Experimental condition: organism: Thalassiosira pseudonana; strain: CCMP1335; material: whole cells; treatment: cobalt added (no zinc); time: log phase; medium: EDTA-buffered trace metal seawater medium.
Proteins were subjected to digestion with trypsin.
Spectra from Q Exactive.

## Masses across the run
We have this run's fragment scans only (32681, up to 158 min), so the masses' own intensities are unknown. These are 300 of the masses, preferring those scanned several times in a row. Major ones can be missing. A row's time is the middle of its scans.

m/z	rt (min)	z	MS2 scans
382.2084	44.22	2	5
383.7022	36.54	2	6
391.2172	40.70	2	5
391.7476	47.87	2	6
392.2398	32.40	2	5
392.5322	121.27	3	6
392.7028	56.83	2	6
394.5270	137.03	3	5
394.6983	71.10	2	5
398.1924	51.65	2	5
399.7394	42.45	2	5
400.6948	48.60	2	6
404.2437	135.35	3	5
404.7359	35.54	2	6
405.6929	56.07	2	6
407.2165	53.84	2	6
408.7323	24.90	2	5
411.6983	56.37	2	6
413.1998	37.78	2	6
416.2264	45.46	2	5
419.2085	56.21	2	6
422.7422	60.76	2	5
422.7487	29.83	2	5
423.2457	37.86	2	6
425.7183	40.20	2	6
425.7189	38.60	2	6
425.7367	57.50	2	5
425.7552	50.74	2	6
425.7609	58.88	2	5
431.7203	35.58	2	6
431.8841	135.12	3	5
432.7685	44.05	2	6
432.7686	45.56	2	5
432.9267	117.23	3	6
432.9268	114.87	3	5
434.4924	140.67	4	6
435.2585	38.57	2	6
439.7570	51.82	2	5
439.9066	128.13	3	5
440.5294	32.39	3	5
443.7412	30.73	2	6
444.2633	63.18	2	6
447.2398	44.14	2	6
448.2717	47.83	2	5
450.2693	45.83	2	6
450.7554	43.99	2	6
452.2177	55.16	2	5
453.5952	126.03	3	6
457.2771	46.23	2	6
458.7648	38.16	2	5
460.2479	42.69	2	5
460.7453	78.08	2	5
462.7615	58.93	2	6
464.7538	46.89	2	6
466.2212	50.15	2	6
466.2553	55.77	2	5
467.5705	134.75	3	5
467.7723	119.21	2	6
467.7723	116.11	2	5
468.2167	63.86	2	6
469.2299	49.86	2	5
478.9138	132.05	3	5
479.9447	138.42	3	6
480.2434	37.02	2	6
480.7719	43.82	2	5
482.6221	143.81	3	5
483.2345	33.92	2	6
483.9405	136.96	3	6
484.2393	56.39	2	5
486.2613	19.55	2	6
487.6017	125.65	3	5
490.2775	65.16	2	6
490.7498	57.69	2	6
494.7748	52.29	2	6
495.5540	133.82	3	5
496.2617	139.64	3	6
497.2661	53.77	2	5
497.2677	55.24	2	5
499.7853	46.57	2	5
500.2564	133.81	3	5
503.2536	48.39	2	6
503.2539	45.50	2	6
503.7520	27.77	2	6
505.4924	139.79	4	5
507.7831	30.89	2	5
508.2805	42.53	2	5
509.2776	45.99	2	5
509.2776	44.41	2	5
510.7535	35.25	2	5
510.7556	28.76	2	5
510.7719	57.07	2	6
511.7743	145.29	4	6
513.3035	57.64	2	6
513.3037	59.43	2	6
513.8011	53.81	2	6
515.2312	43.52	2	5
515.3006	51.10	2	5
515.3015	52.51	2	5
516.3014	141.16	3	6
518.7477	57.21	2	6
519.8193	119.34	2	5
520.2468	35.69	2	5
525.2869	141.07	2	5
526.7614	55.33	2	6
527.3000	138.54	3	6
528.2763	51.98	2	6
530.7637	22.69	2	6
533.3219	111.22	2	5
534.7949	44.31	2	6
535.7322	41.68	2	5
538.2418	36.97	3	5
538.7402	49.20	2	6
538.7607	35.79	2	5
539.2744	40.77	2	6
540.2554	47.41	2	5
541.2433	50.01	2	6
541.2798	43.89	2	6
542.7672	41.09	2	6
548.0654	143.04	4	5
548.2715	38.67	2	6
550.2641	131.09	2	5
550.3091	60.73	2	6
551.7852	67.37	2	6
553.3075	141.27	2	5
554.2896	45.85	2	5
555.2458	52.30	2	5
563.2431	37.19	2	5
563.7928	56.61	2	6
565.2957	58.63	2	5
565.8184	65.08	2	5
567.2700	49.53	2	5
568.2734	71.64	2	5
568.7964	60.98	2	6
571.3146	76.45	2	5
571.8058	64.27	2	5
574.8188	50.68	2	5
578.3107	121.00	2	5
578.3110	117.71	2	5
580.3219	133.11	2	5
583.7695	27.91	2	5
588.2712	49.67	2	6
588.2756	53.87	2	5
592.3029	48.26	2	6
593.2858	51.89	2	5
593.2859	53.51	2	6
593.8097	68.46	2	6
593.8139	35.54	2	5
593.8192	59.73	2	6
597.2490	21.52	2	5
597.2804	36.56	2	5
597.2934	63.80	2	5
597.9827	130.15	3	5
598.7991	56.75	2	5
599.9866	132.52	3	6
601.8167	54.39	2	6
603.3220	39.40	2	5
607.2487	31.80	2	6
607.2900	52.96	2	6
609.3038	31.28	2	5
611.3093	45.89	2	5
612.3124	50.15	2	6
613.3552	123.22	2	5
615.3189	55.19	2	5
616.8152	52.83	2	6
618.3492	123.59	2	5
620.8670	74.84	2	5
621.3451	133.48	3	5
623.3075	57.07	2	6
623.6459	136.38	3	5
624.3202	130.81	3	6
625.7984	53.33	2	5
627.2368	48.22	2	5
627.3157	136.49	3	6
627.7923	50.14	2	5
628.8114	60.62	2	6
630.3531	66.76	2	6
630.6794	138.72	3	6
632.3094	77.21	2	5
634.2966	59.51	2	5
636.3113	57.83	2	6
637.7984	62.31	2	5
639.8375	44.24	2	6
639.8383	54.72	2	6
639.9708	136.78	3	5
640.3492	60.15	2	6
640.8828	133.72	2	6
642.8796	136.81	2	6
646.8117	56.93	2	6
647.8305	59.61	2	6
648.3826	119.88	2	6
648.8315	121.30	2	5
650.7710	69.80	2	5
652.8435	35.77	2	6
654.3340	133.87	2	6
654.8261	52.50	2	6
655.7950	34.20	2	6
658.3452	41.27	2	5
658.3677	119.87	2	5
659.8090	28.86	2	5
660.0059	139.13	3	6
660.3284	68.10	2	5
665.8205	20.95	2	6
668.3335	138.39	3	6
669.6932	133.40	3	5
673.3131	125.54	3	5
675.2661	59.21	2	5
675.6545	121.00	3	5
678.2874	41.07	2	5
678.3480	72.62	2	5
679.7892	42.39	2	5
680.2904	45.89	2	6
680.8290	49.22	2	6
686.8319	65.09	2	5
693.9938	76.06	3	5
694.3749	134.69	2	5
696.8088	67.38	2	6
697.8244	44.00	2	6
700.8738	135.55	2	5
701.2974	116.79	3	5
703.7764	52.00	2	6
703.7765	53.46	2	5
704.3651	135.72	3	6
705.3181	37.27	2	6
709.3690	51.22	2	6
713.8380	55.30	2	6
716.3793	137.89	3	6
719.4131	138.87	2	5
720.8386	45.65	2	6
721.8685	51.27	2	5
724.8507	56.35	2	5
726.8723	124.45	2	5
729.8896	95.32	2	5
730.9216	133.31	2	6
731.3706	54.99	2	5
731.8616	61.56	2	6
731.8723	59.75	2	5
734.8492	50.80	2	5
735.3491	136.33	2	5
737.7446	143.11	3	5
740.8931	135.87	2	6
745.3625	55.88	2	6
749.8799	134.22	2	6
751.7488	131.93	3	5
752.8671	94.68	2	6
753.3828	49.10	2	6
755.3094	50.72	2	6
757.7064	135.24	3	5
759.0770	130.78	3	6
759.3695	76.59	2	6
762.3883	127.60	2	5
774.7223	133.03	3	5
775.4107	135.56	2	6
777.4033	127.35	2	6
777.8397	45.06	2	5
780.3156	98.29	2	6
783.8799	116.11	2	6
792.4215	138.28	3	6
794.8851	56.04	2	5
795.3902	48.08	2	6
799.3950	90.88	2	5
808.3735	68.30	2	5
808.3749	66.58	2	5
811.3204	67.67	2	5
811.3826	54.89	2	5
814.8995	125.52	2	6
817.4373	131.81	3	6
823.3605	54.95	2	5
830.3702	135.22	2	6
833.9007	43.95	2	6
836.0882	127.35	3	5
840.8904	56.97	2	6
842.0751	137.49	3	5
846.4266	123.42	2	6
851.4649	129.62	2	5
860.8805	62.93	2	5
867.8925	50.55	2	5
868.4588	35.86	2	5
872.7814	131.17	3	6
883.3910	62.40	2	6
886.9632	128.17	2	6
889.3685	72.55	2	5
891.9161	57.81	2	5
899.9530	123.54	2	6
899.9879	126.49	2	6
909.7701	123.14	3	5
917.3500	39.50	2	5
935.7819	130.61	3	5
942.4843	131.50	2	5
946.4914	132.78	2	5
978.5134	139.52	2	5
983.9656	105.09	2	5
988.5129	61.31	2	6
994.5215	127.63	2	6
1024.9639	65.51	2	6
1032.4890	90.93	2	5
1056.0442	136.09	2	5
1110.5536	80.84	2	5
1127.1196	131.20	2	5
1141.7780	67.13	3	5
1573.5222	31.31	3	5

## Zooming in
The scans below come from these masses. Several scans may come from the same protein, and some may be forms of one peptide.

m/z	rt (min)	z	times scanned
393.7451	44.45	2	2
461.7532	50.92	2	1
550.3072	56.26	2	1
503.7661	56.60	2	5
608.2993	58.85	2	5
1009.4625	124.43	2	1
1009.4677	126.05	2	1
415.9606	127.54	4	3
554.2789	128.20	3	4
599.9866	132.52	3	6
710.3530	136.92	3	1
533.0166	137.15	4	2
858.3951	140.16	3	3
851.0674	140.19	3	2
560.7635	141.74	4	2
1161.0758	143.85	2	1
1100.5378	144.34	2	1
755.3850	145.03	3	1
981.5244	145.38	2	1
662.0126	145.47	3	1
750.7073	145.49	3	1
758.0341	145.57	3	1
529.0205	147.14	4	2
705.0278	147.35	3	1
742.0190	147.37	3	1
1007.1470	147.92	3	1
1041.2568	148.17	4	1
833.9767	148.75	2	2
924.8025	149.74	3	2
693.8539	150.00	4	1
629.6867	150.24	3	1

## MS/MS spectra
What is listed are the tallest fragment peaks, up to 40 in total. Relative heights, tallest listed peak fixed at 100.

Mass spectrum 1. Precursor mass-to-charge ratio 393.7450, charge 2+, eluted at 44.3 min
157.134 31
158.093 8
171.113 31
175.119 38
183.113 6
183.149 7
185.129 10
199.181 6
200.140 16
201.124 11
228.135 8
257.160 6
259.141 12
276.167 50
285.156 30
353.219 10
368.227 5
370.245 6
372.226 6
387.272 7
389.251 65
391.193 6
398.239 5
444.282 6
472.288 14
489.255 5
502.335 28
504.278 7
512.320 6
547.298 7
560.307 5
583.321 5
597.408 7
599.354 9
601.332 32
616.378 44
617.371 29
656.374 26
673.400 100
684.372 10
Top candidate: LGNIITR 99%
Explained peaks: 158.093 y1-NH3, 171.113 b2, 175.119 y1, 200.140 int(NI-CO), 228.135 int(NI), 257.160 a3, 259.141 y2-NH3, 276.167 y2, 285.156 b3, 370.245 a4, 372.226 y3-NH3, 389.251 y3, 398.239 b4, 502.335 y4, 599.354 y5-NH3, 616.378 y5, 656.374 y6-NH3, 673.400 y6

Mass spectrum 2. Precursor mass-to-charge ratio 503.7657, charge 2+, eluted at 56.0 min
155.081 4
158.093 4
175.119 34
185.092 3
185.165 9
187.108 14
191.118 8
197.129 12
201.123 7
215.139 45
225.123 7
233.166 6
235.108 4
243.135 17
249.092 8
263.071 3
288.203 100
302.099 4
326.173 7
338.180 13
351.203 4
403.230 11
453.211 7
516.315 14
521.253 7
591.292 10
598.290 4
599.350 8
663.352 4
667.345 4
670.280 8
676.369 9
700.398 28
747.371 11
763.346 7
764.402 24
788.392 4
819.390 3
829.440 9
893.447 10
Top candidate: LETM(ox)IDIR 99%
Explained peaks: 158.093 y1-NH3, 175.119 y1, 215.139 a2, 225.123 b2-H2O, 243.135 b2, 249.092 int(TM(ox)), 288.203 y2, 326.173 b3-H2O, 403.230 y3, 516.315 y4, 599.350 y5-CH4SO, 663.352 y5, 700.398 y6-CH4SO, 747.371 y6-NH3, 764.402 y6, 829.440 y7-CH4SO, 893.447 y7

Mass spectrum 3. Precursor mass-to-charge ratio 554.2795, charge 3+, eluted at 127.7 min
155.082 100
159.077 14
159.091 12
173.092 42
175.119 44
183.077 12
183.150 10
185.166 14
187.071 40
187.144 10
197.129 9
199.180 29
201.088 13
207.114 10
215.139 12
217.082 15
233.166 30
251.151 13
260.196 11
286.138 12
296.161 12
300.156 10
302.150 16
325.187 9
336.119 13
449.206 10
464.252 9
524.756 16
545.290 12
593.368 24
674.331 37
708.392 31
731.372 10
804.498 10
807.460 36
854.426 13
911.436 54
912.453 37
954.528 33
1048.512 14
Top candidate: EALGEIHGAEESYKK 90%
Explained peaks: 173.092 a2, 183.077 b2-H2O, 201.088 b2, 296.161 b3-H2O, 300.156 int(LGE), 524.756 y9++, 674.331 y12++, 854.426 y7, 911.436 y8, 1048.512 y9

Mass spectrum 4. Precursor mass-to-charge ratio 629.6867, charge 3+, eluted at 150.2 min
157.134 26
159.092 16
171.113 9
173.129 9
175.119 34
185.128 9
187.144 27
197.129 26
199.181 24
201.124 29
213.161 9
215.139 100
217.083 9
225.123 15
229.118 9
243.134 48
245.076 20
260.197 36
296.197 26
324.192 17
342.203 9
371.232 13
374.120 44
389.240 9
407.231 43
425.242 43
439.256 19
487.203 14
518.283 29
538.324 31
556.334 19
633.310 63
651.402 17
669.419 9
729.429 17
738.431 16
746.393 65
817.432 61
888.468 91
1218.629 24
Top candidate: ELVTLISSGVAAIDEELK 90%
Explained peaks: 157.134 int(AI-CO), 171.113 int(VA), 173.129 int(VT-CO), 185.128 int(AI), 201.124 int(VT), 213.161 int(LV), 215.139 a2, 217.083 int(DE-CO), 225.123 b2-H2O, 229.118 int(ID), 243.134 b2, 245.076 int(DE), 260.197 y2, 324.192 b3-H2O, 342.203 b3, 371.232 y3-H2O, 374.120 int(DEE), 389.240 y3, 425.242 b4-H2O, 487.203 int(IDEE), 518.283 y4, 538.324 b5-H2O, 556.334 b5, 633.310 y5, 651.402 b6-H2O, 669.419 b6, 746.393 y6, 817.432 y7, 888.468 y8, 1218.629 y12

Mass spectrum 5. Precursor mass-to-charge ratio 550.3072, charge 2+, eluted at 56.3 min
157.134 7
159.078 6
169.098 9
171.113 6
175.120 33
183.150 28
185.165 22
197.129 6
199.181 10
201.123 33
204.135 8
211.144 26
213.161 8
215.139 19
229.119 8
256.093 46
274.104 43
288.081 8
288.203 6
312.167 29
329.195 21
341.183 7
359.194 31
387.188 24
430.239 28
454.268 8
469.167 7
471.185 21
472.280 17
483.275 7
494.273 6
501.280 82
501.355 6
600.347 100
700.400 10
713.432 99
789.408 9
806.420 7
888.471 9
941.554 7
Top candidate: GTEVIVATPGR 50%; GTEIVVATPGR 25%
The order of two neighbouring residues is in doubt.
Explained peaks under the best match: 159.078 b2, 171.113 int(VA), 175.120 y1, 185.165 int(VI-CO), 201.123 int(EV-CO), 213.161 int(VI), 229.119 int(EV), 312.167 y3-NH3, 329.195 y3, 359.194 a4, 387.188 b4, 430.239 y4, 483.275 y5-H2O, 501.280 y5, 600.347 y6, 713.432 y7, 941.554 y9

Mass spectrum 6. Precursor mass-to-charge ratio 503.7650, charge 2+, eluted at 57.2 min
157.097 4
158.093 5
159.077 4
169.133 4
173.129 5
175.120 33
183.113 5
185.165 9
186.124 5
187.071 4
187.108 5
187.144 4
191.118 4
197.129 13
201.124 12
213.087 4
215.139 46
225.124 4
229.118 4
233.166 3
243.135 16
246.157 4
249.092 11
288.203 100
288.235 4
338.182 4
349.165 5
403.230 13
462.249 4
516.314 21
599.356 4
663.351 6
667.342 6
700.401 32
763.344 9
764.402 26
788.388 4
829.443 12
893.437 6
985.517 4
Same precursor as scan 2. Recurring here: scan 2's b2, y1, y2, y3, y4, y5, y6 and y7.
Top candidate: LETM(ox)IDIR 98%
Explained peaks: 158.093 y1-NH3, 175.120 y1, 201.124 int(ID-CO), 215.139 a2, 225.124 b2-H2O, 229.118 int(ID), 243.135 b2, 249.092 int(TM(ox)), 288.203 y2, 403.230 y3, 516.314 y4, 599.356 y5-CH4SO, 663.351 y5, 700.401 y6-CH4SO, 764.402 y6, 829.443 y7-CH4SO, 893.437 y7

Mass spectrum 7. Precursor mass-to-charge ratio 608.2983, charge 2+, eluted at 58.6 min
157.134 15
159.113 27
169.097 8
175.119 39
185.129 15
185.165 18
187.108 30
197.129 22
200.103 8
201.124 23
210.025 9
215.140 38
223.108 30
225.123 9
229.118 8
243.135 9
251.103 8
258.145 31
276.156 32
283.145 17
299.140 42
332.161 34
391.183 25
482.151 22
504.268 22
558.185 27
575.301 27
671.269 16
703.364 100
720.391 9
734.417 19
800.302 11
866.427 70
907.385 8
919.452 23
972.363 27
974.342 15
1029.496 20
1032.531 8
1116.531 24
Top candidate: VSYYGAALDEK 99%
Explained peaks: 157.134 int(AL-CO), 159.113 a2, 169.097 b2-H2O, 185.129 int(AL), 187.108 b2, 200.103 int(GAA), 201.124 int(LD-CO), 223.108 int(SY-CO), 229.118 int(LD), 251.103 int(SY), 258.145 y2-H2O, 276.156 y2, 332.161 b3-H2O, 391.183 y3, 504.268 y4, 575.301 y5, 703.364 y7, 866.427 y8, 1029.496 y9, 1116.531 y10

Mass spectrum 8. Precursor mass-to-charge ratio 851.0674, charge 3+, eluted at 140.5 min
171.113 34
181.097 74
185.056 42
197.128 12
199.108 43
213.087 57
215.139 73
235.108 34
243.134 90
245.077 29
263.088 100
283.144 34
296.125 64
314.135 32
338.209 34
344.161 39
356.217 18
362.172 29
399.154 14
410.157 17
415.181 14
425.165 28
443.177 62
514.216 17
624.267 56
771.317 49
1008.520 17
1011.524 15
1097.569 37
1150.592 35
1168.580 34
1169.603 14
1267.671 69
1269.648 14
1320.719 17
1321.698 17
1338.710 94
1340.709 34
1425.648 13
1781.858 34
Top candidate: ELLFLDQHTAVAPDTEPTYFDE 90%
Explained peaks: 171.113 int(AV), 181.097 int(PT-H2O), 199.108 int(PT), 213.087 int(PD), 215.139 a2, 243.134 b2, 245.077 y2-H2O, 263.088 y2, 296.125 int(PDT-H2O), 314.135 int(PDT), 338.209 b3-H2O, 344.161 int(PTY-H2O), 356.217 b3, 362.172 int(PTY), 410.157 y3, 443.177 int(PDTE), 624.267 int(PTYFD), 771.317 y6, 1097.569 b9, 1150.592 b10-H2O, 1267.671 b11, 1321.698 b12-NH3, 1338.710 b12

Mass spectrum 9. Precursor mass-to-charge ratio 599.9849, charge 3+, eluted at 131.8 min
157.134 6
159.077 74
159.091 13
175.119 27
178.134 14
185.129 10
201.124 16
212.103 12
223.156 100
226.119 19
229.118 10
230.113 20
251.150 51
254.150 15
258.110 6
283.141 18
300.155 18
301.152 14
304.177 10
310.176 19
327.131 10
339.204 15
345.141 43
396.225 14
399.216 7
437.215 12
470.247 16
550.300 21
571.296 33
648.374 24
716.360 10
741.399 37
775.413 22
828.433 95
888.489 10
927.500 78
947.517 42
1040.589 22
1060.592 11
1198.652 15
Top candidate: unassigned

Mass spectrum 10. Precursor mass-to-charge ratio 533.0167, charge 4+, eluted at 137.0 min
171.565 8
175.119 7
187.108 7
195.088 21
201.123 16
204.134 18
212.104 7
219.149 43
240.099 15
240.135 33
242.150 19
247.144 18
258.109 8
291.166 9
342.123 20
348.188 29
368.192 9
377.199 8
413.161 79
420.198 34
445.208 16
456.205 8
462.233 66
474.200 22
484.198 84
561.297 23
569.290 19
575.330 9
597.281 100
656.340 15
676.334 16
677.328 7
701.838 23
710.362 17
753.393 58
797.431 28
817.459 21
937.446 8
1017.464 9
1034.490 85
Top candidate: HGM(ox)AALLQEKPFNDVNGSGK 99%
Explained peaks: 171.565 b3++, 187.108 y2-NH3, 195.088 b2, 204.134 y2, 240.099 int(QE-H2O), 242.150 int(LQ), 258.109 int(QE), 291.166 y3, 342.123 b3, 348.188 y4, 413.161 b4, 420.198 b5-CH4SO, 445.208 y5-NH3, 456.205 a5, 462.233 y5, 474.200 int(PFND), 484.198 b5, 561.297 y6, 569.290 a6, 597.281 b6, 701.838 y13-NH3++, 710.362 b7, 937.446 y9, 1017.464 y10-NH3, 1034.490 y10

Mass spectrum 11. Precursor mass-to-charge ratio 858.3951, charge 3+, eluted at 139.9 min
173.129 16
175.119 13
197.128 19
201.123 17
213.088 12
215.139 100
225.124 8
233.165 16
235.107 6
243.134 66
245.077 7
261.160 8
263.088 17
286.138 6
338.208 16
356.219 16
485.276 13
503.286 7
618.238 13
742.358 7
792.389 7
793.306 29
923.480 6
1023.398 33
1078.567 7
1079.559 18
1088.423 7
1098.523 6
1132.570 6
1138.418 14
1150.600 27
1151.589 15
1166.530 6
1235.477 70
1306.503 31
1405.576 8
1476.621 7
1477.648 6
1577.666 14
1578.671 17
Relative to scan 8, the neutral mass is about 21.98 Da heavier. Shared peaks include scan 8's b2 and b3. Moved by the same mass: scan 8's y6 to 793.306.
Top candidate: ELLFLDQHTAVAPDTEPTYFDE, carrying a sodium ion in place of a proton (+21.982 Da) at an undetermined site 90%
Explained peaks: 213.088 int(PD), 215.139 a2, 225.124 b2-H2O, 233.165 int(LF-CO), 243.134 b2, 261.160 int(LF), 338.208 b3-H2O, 356.219 b3, 485.276 b4-H2O, 503.286 b4, 793.306 y6, 1023.398 y8, 1079.559 b9-H2O, 1138.418 y9, 1150.600 b10-H2O, 1151.589 b10-NH3, 1235.477 y10, 1306.503 y11, 1405.576 y12, 1476.621 y13, 1577.666 y14, 1578.671 y14 13C

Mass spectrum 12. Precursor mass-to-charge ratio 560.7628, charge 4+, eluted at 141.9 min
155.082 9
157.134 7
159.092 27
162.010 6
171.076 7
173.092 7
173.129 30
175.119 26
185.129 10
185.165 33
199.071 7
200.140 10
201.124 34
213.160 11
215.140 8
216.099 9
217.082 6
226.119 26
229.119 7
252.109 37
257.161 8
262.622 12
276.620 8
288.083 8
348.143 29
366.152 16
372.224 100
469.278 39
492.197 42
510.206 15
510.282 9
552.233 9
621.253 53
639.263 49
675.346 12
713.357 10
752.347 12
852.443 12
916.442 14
Top candidate: HNNWSIATDDGIM(ox)M(ox)LHPQK 90%
Explained peaks: 155.082 int(AT-H2O), 157.134 int(IA-CO), 159.092 imm. W, 173.092 int(AT), 173.129 int(SI-CO), 185.129 int(IA), 199.071 int(TD-H2O), 201.124 int(SI), 217.082 int(TD), 226.119 int(PQ), 252.109 b2, 257.161 y2-H2O, 276.620 b4++, 288.083 int(DDG), 348.143 b3-H2O, 366.152 b3, 372.224 y3, 552.233 b4, 621.253 b5-H2O, 639.263 b5, 752.347 b6, 852.443 y7-CH4SO, 916.442 y7

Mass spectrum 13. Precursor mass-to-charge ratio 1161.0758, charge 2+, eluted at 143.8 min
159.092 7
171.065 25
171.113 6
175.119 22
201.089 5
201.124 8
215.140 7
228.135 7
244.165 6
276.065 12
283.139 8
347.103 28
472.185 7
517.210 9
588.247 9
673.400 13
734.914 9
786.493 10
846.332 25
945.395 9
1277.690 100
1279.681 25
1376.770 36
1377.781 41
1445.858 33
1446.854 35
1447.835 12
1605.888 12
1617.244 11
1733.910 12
Top candidate: AVC(cam)DAAEEVVPANLWTLATYK 90%
Explained peaks: 159.092 imm. W, 171.113 b2, 283.139 int(PAN), 347.103 int(C(cam)DA), 517.210 b5, 588.247 b6, 846.332 b8, 945.395 b9, 1277.690 y11, 1376.770 y12, 1377.781 y12 13C, 1733.910 y15

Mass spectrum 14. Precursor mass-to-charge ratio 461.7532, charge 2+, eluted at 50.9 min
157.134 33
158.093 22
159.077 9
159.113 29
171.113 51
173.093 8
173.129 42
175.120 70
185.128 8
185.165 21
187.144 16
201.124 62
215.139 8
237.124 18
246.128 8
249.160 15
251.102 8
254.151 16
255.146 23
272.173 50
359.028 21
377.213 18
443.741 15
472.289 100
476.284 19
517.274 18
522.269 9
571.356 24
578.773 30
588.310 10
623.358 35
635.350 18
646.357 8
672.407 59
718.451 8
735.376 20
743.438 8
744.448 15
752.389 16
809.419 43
Top candidate: LGEFVTTR 99%
Explained peaks: 158.093 y1-NH3, 171.113 b2, 175.120 y1, 377.213 y3, 476.284 y4, 623.358 y5, 735.376 y6-NH3, 752.389 y6, 809.419 y7

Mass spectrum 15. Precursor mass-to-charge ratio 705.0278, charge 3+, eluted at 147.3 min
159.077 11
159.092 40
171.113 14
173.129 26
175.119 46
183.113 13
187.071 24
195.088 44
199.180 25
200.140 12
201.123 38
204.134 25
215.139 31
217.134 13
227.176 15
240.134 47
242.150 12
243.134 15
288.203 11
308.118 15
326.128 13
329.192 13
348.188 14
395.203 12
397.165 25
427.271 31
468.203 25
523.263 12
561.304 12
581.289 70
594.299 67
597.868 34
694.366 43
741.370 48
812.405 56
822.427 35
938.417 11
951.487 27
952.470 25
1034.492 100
Against scan 10, the neutral mass is about 15.98 Da lighter. Shared peaks include scan 10's b2, y2, y4, y6 and y10.
Top candidate: HGMAALLQEKPFNDVNGSGK 90%
Explained peaks: 195.088 b2, 204.134 y2, 308.118 b3-H2O, 326.128 b3, 348.188 y4, 397.165 b4, 468.203 b5, 561.304 y6, 581.289 b6, 694.366 b7, 822.427 b8, 1034.492 y10

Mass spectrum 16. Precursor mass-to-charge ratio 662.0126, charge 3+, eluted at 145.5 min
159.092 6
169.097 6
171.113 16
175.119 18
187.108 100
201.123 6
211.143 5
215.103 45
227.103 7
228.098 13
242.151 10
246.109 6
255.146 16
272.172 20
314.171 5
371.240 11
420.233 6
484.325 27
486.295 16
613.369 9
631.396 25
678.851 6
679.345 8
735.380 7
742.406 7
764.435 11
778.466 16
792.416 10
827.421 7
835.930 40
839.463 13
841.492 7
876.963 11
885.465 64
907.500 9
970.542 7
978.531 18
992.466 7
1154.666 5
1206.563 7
Top candidate: DVVSNIGLEQEFFLVPR and a sodium ion in place of a proton (+21.982 Da), position not fixed by the fragments 90%
Explained peaks: 171.113 int(IG), 175.119 y1, 187.108 a2, 215.103 b2, 255.146 y2-NH3, 272.172 y2, 314.171 b3, 371.240 y3, 484.325 y4, 631.396 y5, 678.851 y11++, 778.466 y6, 792.416 y13++, 827.421 y14-NH3++, 835.930 y14++, 885.465 y15++, 907.500 y7, 1206.563 b11

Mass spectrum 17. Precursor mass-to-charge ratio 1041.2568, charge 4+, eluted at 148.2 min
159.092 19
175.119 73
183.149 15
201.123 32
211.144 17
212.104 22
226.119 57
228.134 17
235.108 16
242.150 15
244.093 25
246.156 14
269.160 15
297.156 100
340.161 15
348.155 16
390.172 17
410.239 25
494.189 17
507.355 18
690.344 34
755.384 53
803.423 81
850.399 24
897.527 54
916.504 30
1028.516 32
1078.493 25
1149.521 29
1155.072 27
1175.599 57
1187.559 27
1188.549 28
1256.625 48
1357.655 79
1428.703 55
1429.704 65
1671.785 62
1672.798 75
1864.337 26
Top candidate: EVAPNQYEFAPLYGYNTTQVDQNLMVMQIIEEVSAR with an M+1 precursor 55%
Explained peaks: 175.119 y1, 201.123 a2, 246.156 y2, 340.161 int(PNQ), 348.155 int(EFA), 690.344 y6, 803.423 y7, 916.504 y8, 1078.493 b9, 1149.521 b10, 1175.599 y10, 1671.785 y29-NH3++

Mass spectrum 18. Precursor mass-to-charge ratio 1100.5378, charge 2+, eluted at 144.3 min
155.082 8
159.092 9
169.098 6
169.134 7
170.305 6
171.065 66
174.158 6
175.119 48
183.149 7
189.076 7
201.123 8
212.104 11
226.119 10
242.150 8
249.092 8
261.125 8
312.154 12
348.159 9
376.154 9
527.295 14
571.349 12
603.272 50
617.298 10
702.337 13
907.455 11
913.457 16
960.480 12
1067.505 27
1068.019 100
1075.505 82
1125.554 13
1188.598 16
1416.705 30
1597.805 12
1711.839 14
Top candidate: M(ox)LDLGTHEVLPFEVPSEDR 99%
Explained peaks: 175.119 y1, 261.125 b2, 312.154 b3-CH4SO, 348.159 a3, 376.154 b3, 603.272 y5, 702.337 y6, 1075.505 y9, 1125.554 b10, 1188.598 y10, 1416.705 y12, 1597.805 b14, 1711.839 y15

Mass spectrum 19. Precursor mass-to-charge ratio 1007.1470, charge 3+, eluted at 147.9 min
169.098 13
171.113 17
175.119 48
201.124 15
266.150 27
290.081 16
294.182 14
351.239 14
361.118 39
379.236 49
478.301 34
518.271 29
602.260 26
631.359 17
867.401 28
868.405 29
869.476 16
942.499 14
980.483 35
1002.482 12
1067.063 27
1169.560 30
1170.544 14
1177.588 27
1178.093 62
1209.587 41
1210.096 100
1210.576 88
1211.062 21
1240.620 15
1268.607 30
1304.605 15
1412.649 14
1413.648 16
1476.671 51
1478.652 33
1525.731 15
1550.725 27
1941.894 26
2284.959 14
Top candidate: LGAC(cam)EAPPAIVSTYLGDDM(ox)TFYLSHFK 90%
Explained peaks: 171.113 b2, 266.150 int(APP), 294.182 y2, 361.118 int(AC(cam)E), 379.236 int(PPAI), 478.301 int(PPAIV), 518.271 y4, 602.260 b6, 631.359 y5, 867.401 b9, 868.405 b9 13C, 980.483 b10, 1177.588 y21-CH4SO++, 1178.093 y21-CH4SO++ 13C, 1209.587 y21++, 1210.096 y21++ 13C, 1304.605 y10, 1412.649 y12-CH4SO, 1413.648 y12-CH4SO 13C, 1476.671 y12, 1525.731 y13-CH4SO

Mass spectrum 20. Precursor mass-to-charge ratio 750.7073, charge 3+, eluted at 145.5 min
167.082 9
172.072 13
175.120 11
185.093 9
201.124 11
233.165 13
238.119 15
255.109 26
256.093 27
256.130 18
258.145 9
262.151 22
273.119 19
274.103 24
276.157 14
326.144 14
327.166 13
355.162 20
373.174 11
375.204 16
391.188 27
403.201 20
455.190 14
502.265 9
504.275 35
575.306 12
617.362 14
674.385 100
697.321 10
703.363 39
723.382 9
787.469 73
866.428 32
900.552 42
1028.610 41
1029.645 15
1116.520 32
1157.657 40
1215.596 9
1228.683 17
Against scan 7, this peptide measures about 1034.52 Da heavier. Shared peaks include scan 7's y2, y3, y4, y5, y7, y8 and y10.
Top candidate: GDTVFIPSAFVSYYGAALDEK 99%
Explained peaks: 238.119 int(PSA-H2O), 256.093 b3-H2O, 256.130 int(PSA), 258.145 y2-H2O, 274.103 b3, 276.157 y2, 355.162 b4-H2O, 373.174 b4, 391.188 y3, 403.201 int(PSAF), 502.265 int(PSAFV), 504.275 y4, 575.306 y5, 703.363 y7, 866.428 y8, 1116.520 y10, 1215.596 y11

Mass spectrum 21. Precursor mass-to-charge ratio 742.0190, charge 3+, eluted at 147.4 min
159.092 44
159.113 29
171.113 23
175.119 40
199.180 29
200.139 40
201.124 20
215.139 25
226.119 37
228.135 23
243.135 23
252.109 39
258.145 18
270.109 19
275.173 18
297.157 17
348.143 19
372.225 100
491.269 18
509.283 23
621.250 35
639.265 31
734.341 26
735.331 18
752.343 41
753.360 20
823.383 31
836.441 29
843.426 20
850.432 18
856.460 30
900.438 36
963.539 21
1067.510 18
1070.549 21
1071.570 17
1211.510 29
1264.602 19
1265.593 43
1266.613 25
Relative to scan 12, this peptide measures about 15.99 Da lighter. Recurring here: scan 12's b2, b5, b6 and y3. Shifted by that mass: scan 12's y7 to 900.438.
Top candidate: HNNWSIATDDGIMM(ox)LHPQK 50%; HNNWSIATDDGIM(ox)MLHPQK 35%
Same sequence; the site is what is uncertain.
Explained peaks under the best match: 159.092 imm. W, 171.113 int(GI), 201.124 int(SI), 226.119 int(PQ), 252.109 b2, 258.145 y2-NH3, 275.173 y2, 348.143 b3-H2O, 372.225 y3, 491.269 y4-H2O, 509.283 y4, 621.250 b5-H2O, 639.265 b5, 734.341 b6-H2O, 735.331 b6-NH3, 752.343 b6, 823.383 b7, 836.441 y7-CH4SO, 900.438 y7, 1070.549 y9, 1211.510 b11

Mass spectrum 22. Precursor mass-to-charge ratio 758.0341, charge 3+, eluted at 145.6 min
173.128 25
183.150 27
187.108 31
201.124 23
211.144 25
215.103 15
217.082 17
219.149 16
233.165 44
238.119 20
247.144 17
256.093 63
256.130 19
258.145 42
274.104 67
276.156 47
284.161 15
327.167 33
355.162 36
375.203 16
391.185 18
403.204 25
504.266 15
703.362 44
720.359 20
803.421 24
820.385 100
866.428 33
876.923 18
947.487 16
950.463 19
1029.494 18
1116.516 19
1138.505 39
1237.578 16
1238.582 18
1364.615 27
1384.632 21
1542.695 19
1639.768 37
Top candidate: no peptide assigned

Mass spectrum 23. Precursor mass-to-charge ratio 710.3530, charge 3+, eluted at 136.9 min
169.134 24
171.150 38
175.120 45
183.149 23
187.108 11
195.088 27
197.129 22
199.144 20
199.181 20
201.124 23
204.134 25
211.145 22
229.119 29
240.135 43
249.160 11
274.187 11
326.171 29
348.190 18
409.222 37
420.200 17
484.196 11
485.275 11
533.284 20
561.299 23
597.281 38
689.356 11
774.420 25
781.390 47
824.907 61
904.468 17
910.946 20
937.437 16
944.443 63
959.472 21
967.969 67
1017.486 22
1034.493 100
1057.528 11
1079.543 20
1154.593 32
The same neutral mass as scan 10, at another charge and at about the same time. Shared peaks include that scan's b2, b5, b6, y2, y4, y6, y9 and y10.
Top candidate: HGM(ox)AALLQEKPFNDVNGSGK 90%
Explained peaks: 187.108 y2-NH3, 195.088 b2, 204.134 y2, 348.190 y4, 420.200 b5-CH4SO, 484.196 b5, 533.284 b6-CH4SO, 561.299 y6, 597.281 b6, 910.946 b17-H2O++, 937.437 y9, 959.472 y18-NH3++, 1034.493 y10

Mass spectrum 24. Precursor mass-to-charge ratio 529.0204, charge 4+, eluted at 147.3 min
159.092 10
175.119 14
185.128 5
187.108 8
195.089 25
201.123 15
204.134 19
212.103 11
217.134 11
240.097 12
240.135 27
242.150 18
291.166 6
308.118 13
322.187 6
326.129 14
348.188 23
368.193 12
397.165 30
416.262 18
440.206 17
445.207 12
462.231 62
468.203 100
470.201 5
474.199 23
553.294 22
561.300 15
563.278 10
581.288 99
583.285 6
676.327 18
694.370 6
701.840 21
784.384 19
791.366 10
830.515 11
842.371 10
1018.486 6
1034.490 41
The same neutral mass as scan 15, in a different charge state and at about the same time. The peaks in common include that scan's b4, b5, b6, b7, y2, y4, y6 and y10.
Top candidate: HGMAALLQEKPFNDVNGSGK 99%
Explained peaks: 185.128 int(AL), 187.108 y2-NH3, 195.089 b2, 204.134 y2, 242.150 int(LQ), 291.166 y3, 308.118 b3-H2O, 326.129 b3, 348.188 y4, 397.165 b4, 440.206 a5, 445.207 y5-NH3, 462.231 y5, 468.203 b5, 474.199 int(PFND), 553.294 a6, 561.300 y6, 563.278 b6-H2O, 581.288 b6, 676.327 y7, 694.370 b7, 701.840 y13-NH3++, 1034.490 y10

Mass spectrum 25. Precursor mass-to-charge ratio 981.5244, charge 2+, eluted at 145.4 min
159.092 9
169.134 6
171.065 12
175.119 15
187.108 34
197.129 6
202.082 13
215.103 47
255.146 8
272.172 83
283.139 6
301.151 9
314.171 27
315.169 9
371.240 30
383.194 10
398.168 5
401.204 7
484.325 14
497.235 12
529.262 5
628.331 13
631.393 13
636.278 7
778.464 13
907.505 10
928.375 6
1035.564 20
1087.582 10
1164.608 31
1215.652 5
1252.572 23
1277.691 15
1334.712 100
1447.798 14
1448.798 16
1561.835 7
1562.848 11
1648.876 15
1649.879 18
Against scan 16, the neutral mass is about 21.98 Da lighter. Recurring here: scan 16's b3, y1, y2, y3, y4, y5, y6 and y7.
Top candidate: DVVSNIGLEQEFFLVPR 99%
Explained peaks: 169.134 int(VP-CO), 175.119 y1, 187.108 a2, 197.129 int(VP), 202.082 int(SN), 215.103 b2, 255.146 y2-NH3, 272.172 y2, 283.139 int(VSN-H2O), 301.151 int(VSN), 314.171 b3, 315.169 int(SNI), 371.240 y3, 383.194 b4-H2O, 401.204 b4, 484.325 y4, 497.235 b5-H2O, 628.331 b6, 631.393 y5, 778.464 y6, 907.505 y7, 1035.564 y8, 1164.608 y9, 1277.691 y10, 1334.712 y11, 1447.798 y12, 1448.798 y12 13C, 1561.835 y13, 1562.848 y13 13C, 1648.876 y14, 1649.879 y14 13C

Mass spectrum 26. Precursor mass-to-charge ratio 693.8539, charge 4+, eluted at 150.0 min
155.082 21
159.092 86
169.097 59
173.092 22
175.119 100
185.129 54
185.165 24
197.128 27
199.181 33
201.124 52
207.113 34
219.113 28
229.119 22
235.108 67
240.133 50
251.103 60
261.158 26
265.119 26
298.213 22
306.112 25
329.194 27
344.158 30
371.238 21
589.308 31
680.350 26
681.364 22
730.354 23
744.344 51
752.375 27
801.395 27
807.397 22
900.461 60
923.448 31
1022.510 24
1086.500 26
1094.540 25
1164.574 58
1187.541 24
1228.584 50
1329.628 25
Top candidate: ATGNPAAFAVIM(ox)SAIIAAVNEHGDLM(ox)R 90%
Explained peaks: 155.082 b2-H2O, 173.092 b2, 175.119 y1, 240.133 int(PAA), 298.213 int(AII), 306.112 int(M(ox)SA), 344.158 b4, 680.350 y6-CH4SO, 730.354 b8, 744.344 y6, 801.395 b9, 900.461 b10, 1022.510 y9-CH4SO, 1086.500 y9, 1164.574 y11-CH4SO, 1228.584 y11

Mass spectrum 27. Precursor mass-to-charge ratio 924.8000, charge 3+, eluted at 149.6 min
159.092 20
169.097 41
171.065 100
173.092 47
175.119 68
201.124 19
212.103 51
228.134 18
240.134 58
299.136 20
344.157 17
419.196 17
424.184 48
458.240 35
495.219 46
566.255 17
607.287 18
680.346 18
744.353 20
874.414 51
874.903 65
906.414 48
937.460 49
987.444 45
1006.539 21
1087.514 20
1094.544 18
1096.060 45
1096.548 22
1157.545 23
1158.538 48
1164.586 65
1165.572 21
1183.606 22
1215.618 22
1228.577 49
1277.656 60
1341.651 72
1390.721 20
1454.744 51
The same neutral mass as scan 26, in a different charge state and at about the same time. Recurring here: that scan's b2, b4, y1, y6 and y11.
Top candidate: ATGNPAAFAVIM(ox)SAIIAAVNEHGDLM(ox)R 90%
Explained peaks: 173.092 b2, 175.119 y1, 212.103 b3-H2O, 240.134 int(PAA), 344.157 b4, 419.196 int(IM(ox)SA), 424.184 b5-NH3, 458.240 int(PAAFA), 495.219 b6-NH3, 566.255 b7-NH3, 607.287 y5, 680.346 y6-CH4SO, 744.353 y6, 1157.545 y10, 1164.586 y11-CH4SO, 1183.606 b13-CH4SO, 1228.577 y11, 1277.656 y12-CH4SO, 1341.651 y12, 1454.744 y13

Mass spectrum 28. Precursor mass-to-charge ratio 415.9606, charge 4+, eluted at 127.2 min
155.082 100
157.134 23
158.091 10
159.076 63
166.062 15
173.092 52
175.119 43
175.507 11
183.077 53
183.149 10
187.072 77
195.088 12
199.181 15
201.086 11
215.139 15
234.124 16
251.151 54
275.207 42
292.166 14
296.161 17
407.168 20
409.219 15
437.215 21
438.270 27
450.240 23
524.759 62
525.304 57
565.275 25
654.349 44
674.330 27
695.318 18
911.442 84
Same neutral mass as scan 3, in a different charge state. Shared peaks include that scan's b2, y8, y9++ and y12++.
Top candidate: EALGEIHGAEESYKK 99%
Explained peaks: 159.076 int(GE-CO), 173.092 a2, 183.077 b2-H2O, 187.072 int(GE), 195.088 int(HG), 201.086 b2, 251.151 int(IH), 275.207 y2, 292.166 int(YK), 296.161 b3-H2O, 437.215 int(GEIH), 438.270 y3, 524.759 y9++, 525.304 y4, 654.349 y5, 674.330 y12++, 911.442 y8

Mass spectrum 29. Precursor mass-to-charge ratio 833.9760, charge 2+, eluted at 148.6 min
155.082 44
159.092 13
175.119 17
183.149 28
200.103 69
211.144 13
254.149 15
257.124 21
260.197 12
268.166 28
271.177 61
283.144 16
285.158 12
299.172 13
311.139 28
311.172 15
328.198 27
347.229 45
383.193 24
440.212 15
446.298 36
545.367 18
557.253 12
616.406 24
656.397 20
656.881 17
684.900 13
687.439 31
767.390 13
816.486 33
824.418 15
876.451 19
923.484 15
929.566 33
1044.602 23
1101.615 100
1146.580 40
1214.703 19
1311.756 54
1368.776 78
Top candidate: AAGVGPLGDLEAAVVSLK 99%
Explained peaks: 155.082 int(GP), 183.149 int(PL-CO), 200.103 b3, 211.144 int(PL), 254.149 int(VGP), 260.197 y2, 268.166 int(GPL), 271.177 a4, 285.158 int(AGVG), 299.172 b4, 311.172 int(GVGP), 347.229 y3, 383.193 int(PLGD), 446.298 y4, 545.367 y5, 616.406 y6, 687.439 y7, 816.486 y8, 929.566 y9, 1044.602 y10, 1101.615 y11, 1214.703 y12, 1311.756 y13, 1368.776 y14

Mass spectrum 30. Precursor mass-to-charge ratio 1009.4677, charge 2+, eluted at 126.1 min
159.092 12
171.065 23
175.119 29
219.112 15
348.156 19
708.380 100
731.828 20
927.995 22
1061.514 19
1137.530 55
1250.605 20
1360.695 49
Top candidate: FAEFSDAIDAGADPHDIAR 90%
Explained peaks: 175.119 y1, 219.112 b2, 348.156 b3, 708.380 y6, 1137.530 y11, 1250.605 y12

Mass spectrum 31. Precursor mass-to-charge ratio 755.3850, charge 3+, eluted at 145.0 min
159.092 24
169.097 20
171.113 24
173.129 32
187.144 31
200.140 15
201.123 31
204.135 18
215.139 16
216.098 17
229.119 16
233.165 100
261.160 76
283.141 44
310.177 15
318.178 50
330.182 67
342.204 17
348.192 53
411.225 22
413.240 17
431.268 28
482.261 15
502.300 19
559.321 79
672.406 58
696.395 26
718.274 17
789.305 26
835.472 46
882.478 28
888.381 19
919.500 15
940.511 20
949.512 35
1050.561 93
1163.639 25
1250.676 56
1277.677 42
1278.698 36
Against scan 13, the neutral mass is about 57.00 Da lighter. Shared peaks include scan 13's b2 and y11. Shifted by that mass: scan 13's b9 to 888.381.
Top candidate: AVCDAAEEVVPANLWTLATYK 90%
Explained peaks: 159.092 imm. W, 171.113 b2, 310.177 y2, 411.225 y3, 482.261 y4, 696.395 y6, 789.305 b8, 882.478 y7, 888.381 b9, 1277.677 y11

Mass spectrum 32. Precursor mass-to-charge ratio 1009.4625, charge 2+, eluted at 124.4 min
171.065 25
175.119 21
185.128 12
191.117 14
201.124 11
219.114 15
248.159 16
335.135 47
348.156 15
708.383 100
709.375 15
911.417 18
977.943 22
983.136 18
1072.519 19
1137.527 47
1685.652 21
Same precursor as scan 30, but 2 min earlier. Shared peaks include scan 30's b2, b3, y1, y6 and y11.
Top candidate: FAEFSDAIDAGADPHDIAR 90%
Explained peaks: 175.119 y1, 185.128 int(AI), 191.117 a2, 219.114 b2, 348.156 b3, 708.383 y6, 1137.527 y11

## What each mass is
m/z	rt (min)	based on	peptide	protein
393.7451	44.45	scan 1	LGNIITR	Lhcf5
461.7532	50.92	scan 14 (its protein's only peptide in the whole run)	LGEFVTTR	rps19 (rests on one peptide)
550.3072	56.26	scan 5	GTEVIVATPGR (uncertain)	-
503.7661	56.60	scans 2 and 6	LETM(ox)IDIR	GLNN
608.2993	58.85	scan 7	VSYYGAALDEK	GLNN
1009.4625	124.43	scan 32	FAEFSDAIDAGADPHDIAR	GLNN
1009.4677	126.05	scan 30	FAEFSDAIDAGADPHDIAR	GLNN
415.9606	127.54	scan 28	EALGEIHGAEESYKK	GLNN
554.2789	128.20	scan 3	EALGEIHGAEESYKK	GLNN
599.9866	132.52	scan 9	unknown	-
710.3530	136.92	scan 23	HGM(ox)AALLQEKPFNDVNGSGK	GLNN
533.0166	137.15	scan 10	HGM(ox)AALLQEKPFNDVNGSGK	GLNN
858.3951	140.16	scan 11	ELLFLDQHTAVAPDTEPTYFDE plus a sodium ion in place of a proton (+21.982 Da), site not determined	GLNN
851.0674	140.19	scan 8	ELLFLDQHTAVAPDTEPTYFDE	GLNN
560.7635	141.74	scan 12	HNNWSIATDDGIM(ox)M(ox)LHPQK	GLNN
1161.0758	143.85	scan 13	AVC(cam)DAAEEVVPANLWTLATYK	GLNN
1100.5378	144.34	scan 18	M(ox)LDLGTHEVLPFEVPSEDR	GLNN
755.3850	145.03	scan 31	AVCDAAEEVVPANLWTLATYK	GLNN
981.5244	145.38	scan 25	DVVSNIGLEQEFFLVPR	GLNN
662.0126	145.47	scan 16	DVVSNIGLEQEFFLVPR plus a sodium ion in place of a proton (+21.982 Da), site not determined	GLNN
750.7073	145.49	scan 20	GDTVFIPSAFVSYYGAALDEK	GLNN
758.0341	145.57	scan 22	unknown	-
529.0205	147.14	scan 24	HGMAALLQEKPFNDVNGSGK	GLNN
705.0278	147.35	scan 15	HGMAALLQEKPFNDVNGSGK	GLNN
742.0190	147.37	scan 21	HNNWSIATDDGIMM(ox)LHPQK (site uncertain)	GLNN
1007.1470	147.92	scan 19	LGAC(cam)EAPPAIVSTYLGDDM(ox)TFYLSHFK	GLNN
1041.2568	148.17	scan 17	EVAPNQYEFAPLYGYNTTQVDQNLMVMQIIEEVSAR with an M+1 precursor (uncertain)	GLNN, if the peptide is right
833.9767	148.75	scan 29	AAGVGPLGDLEAAVVSLK	GLNN
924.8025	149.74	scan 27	ATGNPAAFAVIM(ox)SAIIAAVNEHGDLM(ox)R	GLNN
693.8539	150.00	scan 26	ATGNPAAFAVIM(ox)SAIIAAVNEHGDLM(ox)R	GLNN
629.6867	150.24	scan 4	ELVTLISSGVAAIDEELK	V-type proton ATPase subunit C (B5YNY5)

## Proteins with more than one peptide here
- Scans 2, 3, 6, 7, 8, 10, 11, 12, 13, 15, 16, 18, 19, 20, 21, 23, 24, 25, 26, 27, 28, 29, 30, 31 and 32: 14 peptides of GS catalytic domain-containing protein (GLNN, B8CGK1, Thalassiosira pseudonana). These scans cover residues 74-94, 123-139, 240-278, 282-308, 320-346, 360-378, 417-435, 533-565 and 574-624 of its 624 residues. Scan 17 may belong here too.